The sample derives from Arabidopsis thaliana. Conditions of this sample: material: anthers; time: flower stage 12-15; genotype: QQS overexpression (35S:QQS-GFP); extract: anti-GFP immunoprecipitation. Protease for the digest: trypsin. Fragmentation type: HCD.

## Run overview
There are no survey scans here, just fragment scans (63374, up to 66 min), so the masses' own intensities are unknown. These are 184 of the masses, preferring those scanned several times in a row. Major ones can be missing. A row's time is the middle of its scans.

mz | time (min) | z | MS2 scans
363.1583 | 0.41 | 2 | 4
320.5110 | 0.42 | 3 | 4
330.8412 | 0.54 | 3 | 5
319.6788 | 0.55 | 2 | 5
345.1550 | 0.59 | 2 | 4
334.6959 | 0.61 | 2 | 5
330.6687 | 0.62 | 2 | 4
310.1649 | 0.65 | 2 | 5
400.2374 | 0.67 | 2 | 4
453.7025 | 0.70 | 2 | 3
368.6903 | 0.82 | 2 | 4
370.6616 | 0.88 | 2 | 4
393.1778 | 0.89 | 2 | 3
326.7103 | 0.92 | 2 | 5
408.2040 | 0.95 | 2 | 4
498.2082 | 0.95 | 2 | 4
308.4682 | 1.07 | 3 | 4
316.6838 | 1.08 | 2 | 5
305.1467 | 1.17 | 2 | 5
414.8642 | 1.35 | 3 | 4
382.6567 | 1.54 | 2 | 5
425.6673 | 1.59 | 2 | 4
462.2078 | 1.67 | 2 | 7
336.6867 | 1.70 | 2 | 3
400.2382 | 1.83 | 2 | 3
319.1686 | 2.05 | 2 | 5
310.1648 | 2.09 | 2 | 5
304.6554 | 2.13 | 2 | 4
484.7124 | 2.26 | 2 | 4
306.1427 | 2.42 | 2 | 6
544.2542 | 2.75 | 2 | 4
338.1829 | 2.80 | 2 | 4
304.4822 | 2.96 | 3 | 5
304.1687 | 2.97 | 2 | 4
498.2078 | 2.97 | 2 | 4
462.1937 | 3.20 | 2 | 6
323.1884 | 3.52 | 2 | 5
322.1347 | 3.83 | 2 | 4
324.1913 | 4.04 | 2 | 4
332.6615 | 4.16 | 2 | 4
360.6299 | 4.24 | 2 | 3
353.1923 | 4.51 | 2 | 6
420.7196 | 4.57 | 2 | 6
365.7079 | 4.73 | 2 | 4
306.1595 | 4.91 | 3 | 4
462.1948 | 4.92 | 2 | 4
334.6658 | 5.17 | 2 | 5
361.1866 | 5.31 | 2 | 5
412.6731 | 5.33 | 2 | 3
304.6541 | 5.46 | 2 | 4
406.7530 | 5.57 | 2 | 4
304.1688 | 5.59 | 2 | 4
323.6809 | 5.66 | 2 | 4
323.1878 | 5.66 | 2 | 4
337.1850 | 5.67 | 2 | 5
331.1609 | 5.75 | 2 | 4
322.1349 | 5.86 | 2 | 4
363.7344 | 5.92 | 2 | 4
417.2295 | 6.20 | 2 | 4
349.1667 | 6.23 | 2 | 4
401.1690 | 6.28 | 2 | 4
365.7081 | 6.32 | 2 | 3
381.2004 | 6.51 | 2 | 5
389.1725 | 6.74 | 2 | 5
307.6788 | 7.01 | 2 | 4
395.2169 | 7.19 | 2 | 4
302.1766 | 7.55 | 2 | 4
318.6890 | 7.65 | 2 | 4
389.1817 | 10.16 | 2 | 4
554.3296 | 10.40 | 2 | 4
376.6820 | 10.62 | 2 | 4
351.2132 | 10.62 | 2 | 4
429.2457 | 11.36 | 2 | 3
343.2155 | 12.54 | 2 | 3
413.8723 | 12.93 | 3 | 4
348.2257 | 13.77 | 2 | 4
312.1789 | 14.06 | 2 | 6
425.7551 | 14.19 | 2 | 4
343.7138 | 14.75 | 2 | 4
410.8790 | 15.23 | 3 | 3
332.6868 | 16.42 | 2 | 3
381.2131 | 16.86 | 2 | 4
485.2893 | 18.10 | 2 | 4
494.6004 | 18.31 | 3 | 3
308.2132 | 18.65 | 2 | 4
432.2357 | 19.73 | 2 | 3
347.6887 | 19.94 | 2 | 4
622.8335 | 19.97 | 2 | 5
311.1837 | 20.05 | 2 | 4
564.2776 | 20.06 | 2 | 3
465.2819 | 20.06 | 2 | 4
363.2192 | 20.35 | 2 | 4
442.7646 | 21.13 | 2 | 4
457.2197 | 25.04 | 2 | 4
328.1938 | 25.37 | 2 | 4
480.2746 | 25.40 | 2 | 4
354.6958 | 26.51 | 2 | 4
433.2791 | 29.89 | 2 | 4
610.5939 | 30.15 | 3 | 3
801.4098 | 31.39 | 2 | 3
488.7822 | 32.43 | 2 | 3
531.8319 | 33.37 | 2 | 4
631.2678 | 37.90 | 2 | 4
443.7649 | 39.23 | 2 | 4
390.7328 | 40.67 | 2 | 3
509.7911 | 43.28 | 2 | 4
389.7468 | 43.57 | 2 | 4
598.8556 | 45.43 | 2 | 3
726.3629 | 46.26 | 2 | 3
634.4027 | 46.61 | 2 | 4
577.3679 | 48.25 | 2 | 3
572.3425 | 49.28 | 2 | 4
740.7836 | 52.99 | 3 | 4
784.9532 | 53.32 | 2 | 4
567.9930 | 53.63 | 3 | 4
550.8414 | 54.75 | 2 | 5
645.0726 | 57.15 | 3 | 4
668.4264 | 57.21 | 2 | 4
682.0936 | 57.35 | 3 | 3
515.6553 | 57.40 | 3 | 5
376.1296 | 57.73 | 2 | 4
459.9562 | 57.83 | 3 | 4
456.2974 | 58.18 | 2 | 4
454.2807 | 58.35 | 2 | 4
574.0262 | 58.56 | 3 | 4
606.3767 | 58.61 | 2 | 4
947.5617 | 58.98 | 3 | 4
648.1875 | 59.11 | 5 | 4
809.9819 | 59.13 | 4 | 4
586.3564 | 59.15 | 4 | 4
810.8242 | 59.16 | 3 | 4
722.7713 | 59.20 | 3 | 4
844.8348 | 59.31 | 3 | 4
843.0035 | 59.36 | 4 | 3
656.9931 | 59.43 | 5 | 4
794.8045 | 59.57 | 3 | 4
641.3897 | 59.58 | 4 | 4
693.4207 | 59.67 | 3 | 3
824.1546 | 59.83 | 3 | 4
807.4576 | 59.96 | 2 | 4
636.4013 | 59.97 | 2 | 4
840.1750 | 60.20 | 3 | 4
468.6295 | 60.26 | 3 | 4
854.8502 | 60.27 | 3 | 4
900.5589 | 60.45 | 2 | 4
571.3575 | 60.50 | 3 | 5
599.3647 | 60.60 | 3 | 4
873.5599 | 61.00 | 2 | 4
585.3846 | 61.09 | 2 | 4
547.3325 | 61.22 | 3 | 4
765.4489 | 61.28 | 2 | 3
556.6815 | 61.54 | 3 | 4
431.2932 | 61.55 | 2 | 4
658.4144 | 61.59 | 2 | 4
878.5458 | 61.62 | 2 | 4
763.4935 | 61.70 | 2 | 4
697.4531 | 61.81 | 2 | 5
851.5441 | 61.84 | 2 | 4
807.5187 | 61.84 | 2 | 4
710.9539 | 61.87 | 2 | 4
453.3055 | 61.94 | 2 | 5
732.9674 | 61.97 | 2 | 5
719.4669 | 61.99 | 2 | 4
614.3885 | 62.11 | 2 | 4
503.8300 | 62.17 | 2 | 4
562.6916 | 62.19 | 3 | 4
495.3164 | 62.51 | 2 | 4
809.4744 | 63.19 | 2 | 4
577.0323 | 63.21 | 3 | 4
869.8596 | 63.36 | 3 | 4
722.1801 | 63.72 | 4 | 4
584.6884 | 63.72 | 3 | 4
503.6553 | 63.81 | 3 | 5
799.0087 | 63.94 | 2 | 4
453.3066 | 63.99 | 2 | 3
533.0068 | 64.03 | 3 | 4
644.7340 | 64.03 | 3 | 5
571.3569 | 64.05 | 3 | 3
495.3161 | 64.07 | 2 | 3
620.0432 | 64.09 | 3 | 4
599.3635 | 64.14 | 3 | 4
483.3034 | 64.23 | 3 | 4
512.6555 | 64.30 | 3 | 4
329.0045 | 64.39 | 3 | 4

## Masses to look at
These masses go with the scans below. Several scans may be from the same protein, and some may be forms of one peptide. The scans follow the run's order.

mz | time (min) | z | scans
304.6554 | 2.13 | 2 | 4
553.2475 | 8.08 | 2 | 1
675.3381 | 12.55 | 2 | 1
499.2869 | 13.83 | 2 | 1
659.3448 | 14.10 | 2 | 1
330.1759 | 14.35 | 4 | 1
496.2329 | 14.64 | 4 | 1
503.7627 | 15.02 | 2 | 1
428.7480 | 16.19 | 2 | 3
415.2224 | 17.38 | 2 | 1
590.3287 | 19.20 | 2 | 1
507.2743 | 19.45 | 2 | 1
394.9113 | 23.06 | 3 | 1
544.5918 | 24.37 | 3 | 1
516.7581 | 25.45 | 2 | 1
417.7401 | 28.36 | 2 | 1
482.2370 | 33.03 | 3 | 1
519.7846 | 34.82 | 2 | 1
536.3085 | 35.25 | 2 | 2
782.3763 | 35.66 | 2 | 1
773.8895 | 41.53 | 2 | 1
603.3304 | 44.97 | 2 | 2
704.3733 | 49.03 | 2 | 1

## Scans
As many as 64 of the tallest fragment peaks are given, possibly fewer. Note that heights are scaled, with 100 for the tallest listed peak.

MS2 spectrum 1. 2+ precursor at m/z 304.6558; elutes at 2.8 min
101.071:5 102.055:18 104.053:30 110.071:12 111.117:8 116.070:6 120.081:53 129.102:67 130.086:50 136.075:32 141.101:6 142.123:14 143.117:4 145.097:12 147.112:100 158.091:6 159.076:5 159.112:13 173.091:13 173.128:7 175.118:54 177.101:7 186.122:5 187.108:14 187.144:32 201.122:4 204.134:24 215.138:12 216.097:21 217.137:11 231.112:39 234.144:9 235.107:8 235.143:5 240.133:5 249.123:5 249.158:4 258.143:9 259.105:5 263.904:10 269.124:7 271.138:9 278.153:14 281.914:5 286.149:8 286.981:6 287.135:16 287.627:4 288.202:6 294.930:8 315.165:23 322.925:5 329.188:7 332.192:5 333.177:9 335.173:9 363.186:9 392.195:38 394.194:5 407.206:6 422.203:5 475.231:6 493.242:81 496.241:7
Match: no peptide assigned

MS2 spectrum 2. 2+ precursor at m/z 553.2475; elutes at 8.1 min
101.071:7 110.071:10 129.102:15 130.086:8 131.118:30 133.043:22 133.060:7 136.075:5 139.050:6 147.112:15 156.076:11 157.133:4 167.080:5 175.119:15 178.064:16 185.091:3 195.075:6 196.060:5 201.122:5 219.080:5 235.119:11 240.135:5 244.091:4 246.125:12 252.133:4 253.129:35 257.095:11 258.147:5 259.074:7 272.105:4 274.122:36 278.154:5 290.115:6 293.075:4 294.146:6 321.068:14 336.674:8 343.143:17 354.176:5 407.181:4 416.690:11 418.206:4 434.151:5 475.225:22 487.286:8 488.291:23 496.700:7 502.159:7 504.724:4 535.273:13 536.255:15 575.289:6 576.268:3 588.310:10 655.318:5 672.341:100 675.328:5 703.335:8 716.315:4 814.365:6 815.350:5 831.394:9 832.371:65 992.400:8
Match: IC[Carbamidomethyl]C[Carbamidomethyl]PSNQAR [confident, 99%]
What each peak is:
175.119  y1
575.289  y5
672.341  y6
336.674  y6²⁺
832.371  y7
416.690  y7²⁺
992.400  y8
496.700  y8²⁺
274.122  b2
434.151  b3
655.318  y6-NH3
814.365  y7-H2O
815.350  y7-NH3
246.125  a2
101.071  immonium Q
133.043  immonium C(cam)

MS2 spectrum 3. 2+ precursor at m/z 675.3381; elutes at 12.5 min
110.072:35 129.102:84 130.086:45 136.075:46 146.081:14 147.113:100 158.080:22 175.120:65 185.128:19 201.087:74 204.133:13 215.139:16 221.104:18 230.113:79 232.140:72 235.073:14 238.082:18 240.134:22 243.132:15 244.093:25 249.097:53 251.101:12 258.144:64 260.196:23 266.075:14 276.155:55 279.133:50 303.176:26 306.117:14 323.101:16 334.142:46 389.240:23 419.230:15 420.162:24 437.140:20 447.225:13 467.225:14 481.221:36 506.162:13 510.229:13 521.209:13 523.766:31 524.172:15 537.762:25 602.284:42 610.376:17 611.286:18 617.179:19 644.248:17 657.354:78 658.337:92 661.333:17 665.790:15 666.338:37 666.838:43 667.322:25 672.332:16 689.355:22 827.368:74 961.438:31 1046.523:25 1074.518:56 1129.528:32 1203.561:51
Match: KREEEW[Dioxidation]ALEK [fairly confident, 85%]
What each peak is:
147.113  y1
276.155  y2
389.240  y3
611.286  y9²⁺
672.332  b5
961.438  b7
481.221  b7²⁺
1074.518  b8
537.762  b8²⁺
1203.561  b9
602.284  b9²⁺
129.102  y1-H2O
130.086  y1-NH3
258.144  y2-H2O
1046.523  a8
666.338  precursor-H2O²⁺
666.838  precursor-H2O²⁺ 13C

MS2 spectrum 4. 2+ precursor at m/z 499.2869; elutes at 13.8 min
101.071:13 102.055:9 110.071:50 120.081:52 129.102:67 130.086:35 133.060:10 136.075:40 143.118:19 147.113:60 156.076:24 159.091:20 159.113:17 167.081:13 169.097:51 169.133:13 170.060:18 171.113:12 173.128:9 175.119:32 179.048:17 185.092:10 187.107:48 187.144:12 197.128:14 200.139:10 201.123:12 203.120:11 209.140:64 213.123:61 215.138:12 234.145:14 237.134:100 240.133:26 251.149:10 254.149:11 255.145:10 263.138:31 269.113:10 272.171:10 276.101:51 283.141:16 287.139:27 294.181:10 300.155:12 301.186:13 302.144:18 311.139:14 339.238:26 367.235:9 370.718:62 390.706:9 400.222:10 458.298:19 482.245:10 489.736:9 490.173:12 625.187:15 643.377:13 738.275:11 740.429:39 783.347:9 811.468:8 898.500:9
Match: VSAPGQPTIK [confident, 99%]
What each peak is:
147.113  y1
458.298  y4
643.377  y6
740.429  y7
370.718  y7²⁺
811.468  y8
898.500  y9
187.107  b2
129.102  y1-H2O
130.086  y1-NH3
169.097  b2-H2O
240.133  b3-H2O
159.113  a2
283.141  PGQ internal
101.071  immonium Q

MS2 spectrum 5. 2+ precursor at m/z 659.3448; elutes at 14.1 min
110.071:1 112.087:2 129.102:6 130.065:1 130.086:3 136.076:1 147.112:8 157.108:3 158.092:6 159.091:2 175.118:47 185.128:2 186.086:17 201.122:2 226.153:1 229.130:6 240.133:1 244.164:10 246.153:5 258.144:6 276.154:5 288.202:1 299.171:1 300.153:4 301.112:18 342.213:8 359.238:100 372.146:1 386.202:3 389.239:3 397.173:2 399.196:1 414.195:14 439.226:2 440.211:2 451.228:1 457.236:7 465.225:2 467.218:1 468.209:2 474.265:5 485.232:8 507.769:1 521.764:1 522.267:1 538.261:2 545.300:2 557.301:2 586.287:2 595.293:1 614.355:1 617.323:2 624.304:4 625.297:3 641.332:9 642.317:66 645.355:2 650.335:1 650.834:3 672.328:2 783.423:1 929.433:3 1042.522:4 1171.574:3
Relative to scan 3, the neutral mass is about 31.99 Da lighter. Shared peaks include scan 3's b5, y1, y2 and y3. Moved by the same mass, divided by the ion's charge: scan 3's b7 to 929.433, b7²⁺ to 465.225, b8 to 1042.522, b8²⁺ to 521.764, b9 to 1171.574.
Match: KREEEWALEK [fairly confident, 90%]
What each peak is:
147.112  y1
276.154  y2
389.239  y3
595.293  y9²⁺
672.328  b5
929.433  b7
465.225  b7²⁺
1042.522  b8
521.764  b8²⁺
1171.574  b9
586.287  b9²⁺
129.102  y1-H2O
130.086  y1-NH3
258.144  y2-H2O
650.335  precursor-H2O²⁺
650.834  precursor-NH3²⁺
112.087  immonium R-NH3
159.091  immonium W
522.267  b8²⁺ 13C

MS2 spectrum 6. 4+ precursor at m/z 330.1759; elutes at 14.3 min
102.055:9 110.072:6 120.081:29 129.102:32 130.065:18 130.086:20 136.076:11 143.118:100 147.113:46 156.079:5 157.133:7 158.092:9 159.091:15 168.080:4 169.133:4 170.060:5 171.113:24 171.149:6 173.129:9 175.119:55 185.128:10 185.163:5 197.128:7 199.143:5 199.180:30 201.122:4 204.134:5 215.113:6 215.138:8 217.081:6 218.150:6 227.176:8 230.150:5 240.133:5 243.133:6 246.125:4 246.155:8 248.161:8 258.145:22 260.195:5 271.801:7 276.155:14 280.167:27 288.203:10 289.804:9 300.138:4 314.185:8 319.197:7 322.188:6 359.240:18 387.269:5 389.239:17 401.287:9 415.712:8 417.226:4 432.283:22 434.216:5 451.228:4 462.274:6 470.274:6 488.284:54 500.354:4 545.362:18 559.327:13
The same neutral mass as scan 5, at another charge and at about the same time. Recurring here: that scan's y1, y2 and y3.
Match: KREEEWALEK [leaning, 80%]
What each peak is:
147.113  y1
276.155  y2
389.239  y3
129.102  y1-H2O
130.086  y1-NH3
258.145  y2-H2O
102.055  immonium E
159.091  immonium W

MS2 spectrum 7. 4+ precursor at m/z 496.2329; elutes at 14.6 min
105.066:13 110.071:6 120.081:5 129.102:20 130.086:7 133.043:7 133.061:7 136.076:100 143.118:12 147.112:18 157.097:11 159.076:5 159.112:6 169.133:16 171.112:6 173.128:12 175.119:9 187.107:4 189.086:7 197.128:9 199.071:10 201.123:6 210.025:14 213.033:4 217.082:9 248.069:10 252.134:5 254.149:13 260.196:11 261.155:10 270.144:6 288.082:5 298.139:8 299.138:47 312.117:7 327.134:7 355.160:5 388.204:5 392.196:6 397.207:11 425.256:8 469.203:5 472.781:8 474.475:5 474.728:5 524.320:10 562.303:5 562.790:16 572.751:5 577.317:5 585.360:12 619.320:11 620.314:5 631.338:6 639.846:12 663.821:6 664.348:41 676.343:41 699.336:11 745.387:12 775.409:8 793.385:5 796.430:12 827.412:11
Match: not identified

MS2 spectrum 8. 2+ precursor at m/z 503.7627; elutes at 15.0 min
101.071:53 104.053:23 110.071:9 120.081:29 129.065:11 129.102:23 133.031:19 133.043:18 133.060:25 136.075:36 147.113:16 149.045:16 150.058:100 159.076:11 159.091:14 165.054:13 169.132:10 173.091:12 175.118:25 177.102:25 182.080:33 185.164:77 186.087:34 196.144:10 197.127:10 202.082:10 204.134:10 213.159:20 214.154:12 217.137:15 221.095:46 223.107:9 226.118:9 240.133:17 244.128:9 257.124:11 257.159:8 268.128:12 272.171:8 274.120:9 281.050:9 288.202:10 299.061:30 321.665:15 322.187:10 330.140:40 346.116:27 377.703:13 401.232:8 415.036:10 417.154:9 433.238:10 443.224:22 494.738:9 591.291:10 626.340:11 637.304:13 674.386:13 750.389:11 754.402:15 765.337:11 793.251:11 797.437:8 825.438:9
Match: IMRPQQAY [tentative, 55%]
What each peak is:
182.080  y1
401.232  b3
626.340  b5
754.402  b6
377.703  b6²⁺
825.438  b7
217.137  a2
797.437  a7
101.071  immonium Q
104.053  immonium M
136.075  immonium Y

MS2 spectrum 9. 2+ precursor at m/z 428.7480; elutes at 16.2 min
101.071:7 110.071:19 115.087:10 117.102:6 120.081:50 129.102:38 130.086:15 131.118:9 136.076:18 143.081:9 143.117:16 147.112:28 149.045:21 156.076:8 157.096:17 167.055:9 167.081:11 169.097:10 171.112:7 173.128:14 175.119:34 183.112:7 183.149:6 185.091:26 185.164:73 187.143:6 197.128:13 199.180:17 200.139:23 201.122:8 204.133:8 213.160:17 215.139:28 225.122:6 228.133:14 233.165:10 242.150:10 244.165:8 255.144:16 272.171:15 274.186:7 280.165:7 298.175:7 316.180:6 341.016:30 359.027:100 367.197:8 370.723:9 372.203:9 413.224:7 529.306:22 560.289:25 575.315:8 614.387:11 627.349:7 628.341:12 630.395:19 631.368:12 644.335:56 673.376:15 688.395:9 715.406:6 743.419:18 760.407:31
Match: LVDSGIPR [fairly confident, 95%]
What each peak is:
175.119  y1
272.171  y2
529.306  y5
644.335  y6
372.203  y7²⁺
213.160  b2
255.144  y2-NH3
185.164  a2

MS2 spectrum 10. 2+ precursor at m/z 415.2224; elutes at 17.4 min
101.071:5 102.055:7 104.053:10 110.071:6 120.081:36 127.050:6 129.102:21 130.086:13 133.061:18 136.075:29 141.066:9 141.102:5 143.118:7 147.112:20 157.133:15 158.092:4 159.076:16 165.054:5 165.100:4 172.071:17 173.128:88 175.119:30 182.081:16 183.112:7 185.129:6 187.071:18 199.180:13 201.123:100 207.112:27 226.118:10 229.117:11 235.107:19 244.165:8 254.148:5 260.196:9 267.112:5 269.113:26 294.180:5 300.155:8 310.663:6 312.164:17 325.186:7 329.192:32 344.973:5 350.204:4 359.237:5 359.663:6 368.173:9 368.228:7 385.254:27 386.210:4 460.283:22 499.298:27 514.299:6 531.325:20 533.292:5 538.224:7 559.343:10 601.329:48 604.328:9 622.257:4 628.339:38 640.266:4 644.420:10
Match: DLSEPLR [leaning, 70%]
What each peak is:
175.119  y1
385.254  y3
514.299  y4
601.329  y5
229.117  b2
158.092  y1-NH3
368.228  y3-NH3
201.123  a2
102.055  immonium E

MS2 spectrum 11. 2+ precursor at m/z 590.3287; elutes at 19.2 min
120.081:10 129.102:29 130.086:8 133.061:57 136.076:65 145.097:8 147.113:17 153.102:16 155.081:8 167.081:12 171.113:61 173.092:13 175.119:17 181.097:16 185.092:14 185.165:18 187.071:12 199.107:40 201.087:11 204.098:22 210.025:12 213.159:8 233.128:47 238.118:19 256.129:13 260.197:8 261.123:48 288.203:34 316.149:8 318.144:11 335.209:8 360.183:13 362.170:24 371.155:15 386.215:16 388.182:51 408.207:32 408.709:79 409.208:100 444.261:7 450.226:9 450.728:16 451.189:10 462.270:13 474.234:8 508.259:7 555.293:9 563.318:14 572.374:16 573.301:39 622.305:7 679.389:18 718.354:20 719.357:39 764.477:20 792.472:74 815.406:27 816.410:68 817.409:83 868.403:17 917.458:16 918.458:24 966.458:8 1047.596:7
Match: TAGRPPVLPSAN [confident, 99%]
What each peak is:
133.061  y1
204.098  y2
388.182  y4
173.092  b2
386.215  b4
679.389  b7
792.472  b8
1047.596  b11
187.071  y2-NH3
371.155  y4-NH3
155.081  b2-H2O
145.097  a2
764.477  a8

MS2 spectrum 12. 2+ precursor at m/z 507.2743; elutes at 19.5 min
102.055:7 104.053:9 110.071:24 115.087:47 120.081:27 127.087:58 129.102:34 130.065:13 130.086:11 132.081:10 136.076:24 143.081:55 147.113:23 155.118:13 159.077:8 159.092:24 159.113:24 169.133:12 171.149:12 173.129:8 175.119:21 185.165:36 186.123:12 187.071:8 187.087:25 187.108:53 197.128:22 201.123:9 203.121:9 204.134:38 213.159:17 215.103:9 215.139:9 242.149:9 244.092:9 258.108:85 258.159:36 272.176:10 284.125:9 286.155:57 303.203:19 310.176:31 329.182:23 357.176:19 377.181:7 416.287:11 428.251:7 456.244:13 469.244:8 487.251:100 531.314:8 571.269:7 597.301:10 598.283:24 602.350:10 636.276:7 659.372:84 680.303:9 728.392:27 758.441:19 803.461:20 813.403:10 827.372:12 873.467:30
Match: VWIQPGEGK [confident, 99%]
What each peak is:
147.113  y1
204.134  y2
487.251  y5
728.392  y7
286.155  b2
129.102  y1-H2O
130.086  y1-NH3
186.123  y2-H2O
187.108  y2-NH3
187.087  y4-NH3²⁺
469.244  y5-H2O
597.301  y6-H2O
598.283  y6-NH3
258.159  a2
244.092  GEG internal
284.125  PGE internal
102.055  immonium E
159.092  immonium W

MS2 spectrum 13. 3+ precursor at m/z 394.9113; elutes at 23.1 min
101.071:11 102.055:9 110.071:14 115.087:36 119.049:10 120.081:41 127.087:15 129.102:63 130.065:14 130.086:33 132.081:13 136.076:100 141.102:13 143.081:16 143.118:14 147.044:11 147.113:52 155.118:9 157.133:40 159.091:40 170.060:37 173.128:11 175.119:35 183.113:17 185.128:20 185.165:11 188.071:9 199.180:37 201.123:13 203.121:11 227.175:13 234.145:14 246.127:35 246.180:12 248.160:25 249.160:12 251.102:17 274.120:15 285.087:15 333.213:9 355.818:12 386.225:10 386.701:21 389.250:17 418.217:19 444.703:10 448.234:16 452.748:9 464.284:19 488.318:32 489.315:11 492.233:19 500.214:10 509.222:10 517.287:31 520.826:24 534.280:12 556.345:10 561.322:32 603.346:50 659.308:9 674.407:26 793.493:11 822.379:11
Match: AALLRPLAETK [confident, 99%]
What each peak is:
147.113  y1
248.160  y2
561.322  y5
464.284  y8²⁺
520.826  y9²⁺
556.345  y10²⁺
143.081  b2
129.102  y1-H2O
130.086  y1-NH3
115.087  a2
102.055  immonium E

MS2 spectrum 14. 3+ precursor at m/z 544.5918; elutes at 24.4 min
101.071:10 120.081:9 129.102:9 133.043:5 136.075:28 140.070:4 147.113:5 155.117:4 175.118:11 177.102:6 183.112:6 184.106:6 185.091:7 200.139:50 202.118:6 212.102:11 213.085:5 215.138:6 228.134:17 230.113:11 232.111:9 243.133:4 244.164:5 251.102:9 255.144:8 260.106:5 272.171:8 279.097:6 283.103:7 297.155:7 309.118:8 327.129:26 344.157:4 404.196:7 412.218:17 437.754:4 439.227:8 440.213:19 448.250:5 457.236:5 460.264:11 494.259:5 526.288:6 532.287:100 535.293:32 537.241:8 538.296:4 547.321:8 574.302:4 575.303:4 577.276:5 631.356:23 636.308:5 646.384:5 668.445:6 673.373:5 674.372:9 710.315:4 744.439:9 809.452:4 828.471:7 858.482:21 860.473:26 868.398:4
Match: NHGDLVQYQELC[Carbamidomethyl]R [leaning, 65%]
What each peak is:
175.118  y1
577.276  y4
868.398  y6
537.241  b5
636.308  b6
101.071  immonium Q
133.043  immonium C(cam)
136.075  immonium Y

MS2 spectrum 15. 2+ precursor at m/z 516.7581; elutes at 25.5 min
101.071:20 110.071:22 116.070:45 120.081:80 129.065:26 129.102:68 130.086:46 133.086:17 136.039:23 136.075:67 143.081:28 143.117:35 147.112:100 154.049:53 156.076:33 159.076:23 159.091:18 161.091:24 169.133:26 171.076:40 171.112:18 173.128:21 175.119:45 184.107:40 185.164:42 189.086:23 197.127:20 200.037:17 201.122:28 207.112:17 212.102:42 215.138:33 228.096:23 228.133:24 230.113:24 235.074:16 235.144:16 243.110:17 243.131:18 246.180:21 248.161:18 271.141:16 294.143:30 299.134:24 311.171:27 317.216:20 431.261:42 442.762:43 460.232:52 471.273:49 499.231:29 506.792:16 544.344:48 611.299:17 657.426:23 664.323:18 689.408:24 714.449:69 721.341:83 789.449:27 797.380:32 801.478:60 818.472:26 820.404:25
Match: NPVGGFPMGR with an M+1 precursor [confident, 99%]
What each peak is:
175.119  y1
460.232  y4
664.323  y6
721.341  y7
820.404  y8
212.102  b2
311.171  b3
294.143  b3-NH3
184.107  a2
120.081  immonium F

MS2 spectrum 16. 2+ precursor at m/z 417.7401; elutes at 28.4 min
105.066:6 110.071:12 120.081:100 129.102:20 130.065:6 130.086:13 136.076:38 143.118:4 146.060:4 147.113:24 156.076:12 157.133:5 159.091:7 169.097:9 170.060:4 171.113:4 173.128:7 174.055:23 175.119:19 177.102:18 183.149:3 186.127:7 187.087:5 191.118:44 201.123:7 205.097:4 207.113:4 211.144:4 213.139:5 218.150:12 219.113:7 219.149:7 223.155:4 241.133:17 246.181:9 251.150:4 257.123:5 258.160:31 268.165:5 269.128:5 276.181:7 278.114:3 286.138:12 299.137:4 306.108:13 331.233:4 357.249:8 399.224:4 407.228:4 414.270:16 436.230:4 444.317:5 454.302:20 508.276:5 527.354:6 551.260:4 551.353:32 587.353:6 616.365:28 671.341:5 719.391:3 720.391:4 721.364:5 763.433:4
Match: AFGDLIAK [confident, 99%]
What each peak is:
147.113  y1
218.150  y2
331.233  y3
444.317  y4
616.365  y6
763.433  y7
219.113  b2
129.102  y1-H2O
130.086  y1-NH3
201.123  y2-NH3
191.118  a2
286.138  GDL internal
399.224  GDLI internal
120.081  immonium F

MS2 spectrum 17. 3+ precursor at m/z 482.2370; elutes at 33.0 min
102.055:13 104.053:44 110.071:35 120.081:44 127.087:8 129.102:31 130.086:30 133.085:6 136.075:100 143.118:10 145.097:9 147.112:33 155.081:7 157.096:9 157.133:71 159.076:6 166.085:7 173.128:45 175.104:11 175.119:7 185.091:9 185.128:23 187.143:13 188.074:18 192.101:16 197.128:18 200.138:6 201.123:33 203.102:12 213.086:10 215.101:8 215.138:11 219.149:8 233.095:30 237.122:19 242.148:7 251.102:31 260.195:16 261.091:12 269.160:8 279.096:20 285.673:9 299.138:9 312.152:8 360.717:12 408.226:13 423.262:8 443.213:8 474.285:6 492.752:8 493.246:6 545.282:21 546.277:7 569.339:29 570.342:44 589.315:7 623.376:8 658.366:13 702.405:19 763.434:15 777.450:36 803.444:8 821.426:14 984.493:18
Match: METVYYIHNFK [confident, 99%]
What each peak is:
147.112  y1
408.226  y3
545.282  y4
658.366  y5
821.426  y6
984.493  y7
492.752  y7²⁺
261.091  b2
129.102  y1-H2O
130.086  y1-NH3
233.095  a2
102.055  immonium E
104.053  immonium M
110.071  immonium H
120.081  immonium F
136.075  immonium Y

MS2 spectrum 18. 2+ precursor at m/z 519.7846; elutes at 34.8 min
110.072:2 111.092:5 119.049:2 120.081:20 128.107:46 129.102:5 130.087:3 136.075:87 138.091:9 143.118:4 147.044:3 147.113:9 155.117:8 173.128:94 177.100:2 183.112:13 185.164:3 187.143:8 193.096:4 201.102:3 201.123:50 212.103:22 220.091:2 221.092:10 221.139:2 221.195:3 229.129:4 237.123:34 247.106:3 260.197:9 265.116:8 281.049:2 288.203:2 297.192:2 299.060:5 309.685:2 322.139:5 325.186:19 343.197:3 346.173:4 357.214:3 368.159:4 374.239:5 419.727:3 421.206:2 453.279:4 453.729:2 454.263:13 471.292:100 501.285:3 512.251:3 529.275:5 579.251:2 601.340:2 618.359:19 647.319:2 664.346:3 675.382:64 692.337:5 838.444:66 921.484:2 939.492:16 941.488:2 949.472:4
Match: VTYGFPNLK [confident, 99%]
What each peak is:
147.113  y1
260.197  y2
374.239  y3
471.292  y4
618.359  y5
309.685  y5²⁺
675.382  y6
838.444  y7
419.727  y7²⁺
939.492  y8
201.123  b2
421.206  b4
129.102  y1-H2O
130.087  y1-NH3
357.214  y3-NH3
453.279  y4-H2O
454.263  y4-NH3
921.484  y8-H2O
183.112  b2-H2O
346.173  b3-H2O
647.319  b6-H2O
173.128  a2
193.096  YG-CO internal
212.103  PN internal
221.092  YG internal
237.123  TY-CO internal
247.106  TY-H2O internal
265.116  TY internal
322.139  TYG internal
325.186  PNL internal
368.159  YGF internal
120.081  immonium F
136.075  immonium Y

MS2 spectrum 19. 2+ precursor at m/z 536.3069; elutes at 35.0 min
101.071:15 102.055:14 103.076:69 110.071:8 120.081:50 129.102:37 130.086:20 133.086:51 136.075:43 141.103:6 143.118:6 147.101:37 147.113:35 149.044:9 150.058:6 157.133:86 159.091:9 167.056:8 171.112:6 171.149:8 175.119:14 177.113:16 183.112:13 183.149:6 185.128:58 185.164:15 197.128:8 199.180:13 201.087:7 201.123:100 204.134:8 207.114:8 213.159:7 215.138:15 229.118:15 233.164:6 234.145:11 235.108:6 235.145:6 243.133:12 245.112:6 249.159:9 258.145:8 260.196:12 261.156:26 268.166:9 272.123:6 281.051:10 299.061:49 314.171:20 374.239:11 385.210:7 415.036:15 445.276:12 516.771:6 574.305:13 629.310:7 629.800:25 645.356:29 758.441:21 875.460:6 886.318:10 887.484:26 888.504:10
Match: ALELAEAIGGK [confident, 99%]
What each peak is:
147.113  y1
204.134  y2
261.156  y3
374.239  y4
445.276  y5
645.356  y7
758.441  y8
887.484  y9
185.128  b2
314.171  b3
129.102  y1-H2O
130.086  y1-NH3
157.133  a2
272.123  AEA internal
385.210  LAEA internal
102.055  immonium E

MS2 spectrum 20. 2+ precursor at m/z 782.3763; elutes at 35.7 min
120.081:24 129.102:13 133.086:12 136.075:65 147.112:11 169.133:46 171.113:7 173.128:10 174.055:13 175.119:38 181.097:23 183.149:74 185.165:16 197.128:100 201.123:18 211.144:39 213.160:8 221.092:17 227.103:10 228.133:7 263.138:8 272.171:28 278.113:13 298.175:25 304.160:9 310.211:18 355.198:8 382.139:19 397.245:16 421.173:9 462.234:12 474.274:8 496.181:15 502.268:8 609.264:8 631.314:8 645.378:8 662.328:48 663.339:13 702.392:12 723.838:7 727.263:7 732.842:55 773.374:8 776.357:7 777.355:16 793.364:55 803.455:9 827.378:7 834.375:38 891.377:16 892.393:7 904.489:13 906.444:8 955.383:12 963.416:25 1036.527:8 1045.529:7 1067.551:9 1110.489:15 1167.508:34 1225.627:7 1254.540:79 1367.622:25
Match: IGSTC[Carbamidomethyl]TAEDMIIPR [doubtful, 30%]
What each peak is:
175.119  y1
272.171  y2
1045.529  y9
171.113  b2
773.374  precursor-H2O²⁺

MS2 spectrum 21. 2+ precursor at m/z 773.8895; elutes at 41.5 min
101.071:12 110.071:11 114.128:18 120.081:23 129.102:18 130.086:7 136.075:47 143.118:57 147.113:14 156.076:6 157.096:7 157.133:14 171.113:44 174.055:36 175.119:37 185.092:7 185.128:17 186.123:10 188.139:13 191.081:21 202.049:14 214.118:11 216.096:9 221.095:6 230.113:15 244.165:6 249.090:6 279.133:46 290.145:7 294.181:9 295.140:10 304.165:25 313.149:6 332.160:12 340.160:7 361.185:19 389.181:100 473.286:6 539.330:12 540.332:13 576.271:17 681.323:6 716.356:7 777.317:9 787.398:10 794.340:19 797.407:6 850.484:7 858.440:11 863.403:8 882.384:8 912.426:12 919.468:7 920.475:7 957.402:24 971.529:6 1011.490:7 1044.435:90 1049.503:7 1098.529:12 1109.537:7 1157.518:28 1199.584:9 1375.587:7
Match: LAYTSVDSLSESFK [fairly confident, 95%]
What each peak is:
147.113  y1
294.181  y2
797.407  y7
912.426  y8
1011.490  y9
1098.529  y10
1199.584  y11
185.128  b2
129.102  y1-H2O
130.086  y1-NH3
157.133  a2
120.081  immonium F
136.075  immonium Y

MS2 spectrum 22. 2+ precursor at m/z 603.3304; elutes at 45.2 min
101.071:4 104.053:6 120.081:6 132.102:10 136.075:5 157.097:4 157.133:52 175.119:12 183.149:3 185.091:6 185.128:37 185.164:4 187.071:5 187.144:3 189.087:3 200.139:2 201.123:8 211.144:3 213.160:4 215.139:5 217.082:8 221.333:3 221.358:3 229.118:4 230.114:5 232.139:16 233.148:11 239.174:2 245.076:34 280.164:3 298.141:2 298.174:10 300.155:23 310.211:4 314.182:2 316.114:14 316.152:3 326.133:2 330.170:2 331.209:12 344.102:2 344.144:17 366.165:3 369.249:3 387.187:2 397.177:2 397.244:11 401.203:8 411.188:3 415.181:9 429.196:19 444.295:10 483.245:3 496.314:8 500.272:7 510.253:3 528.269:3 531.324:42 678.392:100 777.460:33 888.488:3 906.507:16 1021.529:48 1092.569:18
Match: LADEVFSIVGR [confident, 99%]
What each peak is:
175.119  y1
232.139  y2
331.209  y3
444.295  y4
531.324  y5
678.392  y6
777.460  y7
906.507  y8
1021.529  y9
1092.569  y10
185.128  b2
300.155  b3
429.196  b4
528.269  b5
314.182  y3-NH3
888.488  y8-H2O
411.188  b4-H2O
510.253  b5-H2O
157.133  a2
401.203  a4
500.272  a5
157.097  VG internal
185.164  IV-CO internal
187.071  AD internal
201.123  SI internal
213.160  IV internal
217.082  DE-CO internal
229.118  EV internal
245.076  DE internal
316.114  ADE internal
326.133  DEV-H2O internal
344.144  DEV internal
415.181  ADEV internal
120.081  immonium F

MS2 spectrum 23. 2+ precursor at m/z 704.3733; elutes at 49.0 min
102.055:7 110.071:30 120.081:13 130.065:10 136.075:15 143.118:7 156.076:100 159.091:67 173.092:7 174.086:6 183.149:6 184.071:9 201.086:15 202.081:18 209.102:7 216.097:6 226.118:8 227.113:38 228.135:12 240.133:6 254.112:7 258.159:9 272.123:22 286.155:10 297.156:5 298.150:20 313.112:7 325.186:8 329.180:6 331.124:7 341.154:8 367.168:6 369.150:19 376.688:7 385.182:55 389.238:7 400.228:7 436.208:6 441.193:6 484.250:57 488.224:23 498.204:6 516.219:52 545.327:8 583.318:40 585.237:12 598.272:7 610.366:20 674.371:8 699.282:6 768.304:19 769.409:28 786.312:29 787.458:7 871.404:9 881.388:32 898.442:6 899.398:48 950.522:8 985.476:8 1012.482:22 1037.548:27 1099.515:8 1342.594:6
Match: EAAVSYLEGVIEK [fairly confident, 90%]
What each peak is:
389.238  y3
545.327  y5
674.371  y6
787.458  y7
950.522  y8
1037.548  y9
201.086  b2
272.123  b3
254.112  b3-H2O
102.055  a1
173.092  a2
136.075  immonium Y

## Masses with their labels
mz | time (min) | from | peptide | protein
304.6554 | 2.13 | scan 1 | unknown | -
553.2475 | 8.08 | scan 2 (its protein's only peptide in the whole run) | IC[Carbamidomethyl]C[Carbamidomethyl]PSNQAR | THI2.1 (rests on one peptide)
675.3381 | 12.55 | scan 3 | KREEEW[Dioxidation]ALEK | RPL7B
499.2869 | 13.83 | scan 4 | VSAPGQPTIK | EMB3004
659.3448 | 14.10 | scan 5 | KREEEWALEK | RPL7B
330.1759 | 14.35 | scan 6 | KREEEWALEK (uncertain) | RPL7B, if the peptide is right
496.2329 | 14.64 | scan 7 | unknown | -
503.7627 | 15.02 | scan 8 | IMRPQQAY (uncertain) | CSY2, if the peptide is right
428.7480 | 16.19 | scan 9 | LVDSGIPR | PTAC2
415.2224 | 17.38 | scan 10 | DLSEPLR (uncertain) | SEC23B, if the peptide is right
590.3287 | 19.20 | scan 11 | TAGRPPVLPSAN | CSY2
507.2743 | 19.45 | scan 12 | VWIQPGEGK | RPS9M
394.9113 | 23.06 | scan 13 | AALLRPLAETK | RPS9M
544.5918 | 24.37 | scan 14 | NHGDLVQYQELC[Carbamidomethyl]R (uncertain) | RPN9B (or a close relative), if the peptide is right
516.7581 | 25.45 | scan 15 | NPVGGFPMGR with an M+1 precursor | SEC23B
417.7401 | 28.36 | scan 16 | AFGDLIAK | RPS9M
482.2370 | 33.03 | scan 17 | METVYYIHNFK | hypothetical protein (A0A178UIU7)
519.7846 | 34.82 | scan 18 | VTYGFPNLK | RPL7B
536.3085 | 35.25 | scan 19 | ALELAEAIGGK | EMB3004
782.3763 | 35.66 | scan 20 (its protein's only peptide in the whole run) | IGSTC[Carbamidomethyl]TAEDMIIPR (only a guess) | ATC401, if the peptide is right (rests on one peptide)
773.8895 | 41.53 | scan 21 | LAYTSVDSLSESFK | RPN9B
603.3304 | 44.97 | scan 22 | LADEVFSIVGR | CSY2
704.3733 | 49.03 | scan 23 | EAAVSYLEGVIEK | RPN9B

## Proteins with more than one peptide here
- Scans 3, 5 and 18: 2 peptides of Large ribosomal subunit protein uL30y (RPL7B, P60040). These scans cover residues 17-26 and 134-142 of its 242 residues. Scan 6 may belong here too.
- Scans 4 and 19: 2 peptides of Bifunctional 3-dehydroquinate dehydratase/shikimate dehydrogenase, chloroplastic (EMB3004, Q9SQT8). These scans cover residues 299-308 and 489-499 of its 603 residues.
- Scans 11 and 22: 2 peptides of Citrate synthase 2, peroxisomal (CSY2, Q9LXS6). These scans cover residues 239-250 and 379-389 of its 514 residues. Scan 8 may belong here too.
- Scans 12, 13 and 16: 3 peptides of Small ribosomal subunit protein uS9m (RPS9M, Q8L6Z4). These scans cover residues 231-238, 319-327 and 346-356 of its 430 residues.
- Scans 21 and 23: 2 peptides of 26S proteasome non-ATPase regulatory subunit 13 homolog B (RPN9B, Q8GYA6). These scans cover residues 90-102 and 185-198 of its 386 residues. Scan 14 may belong here too.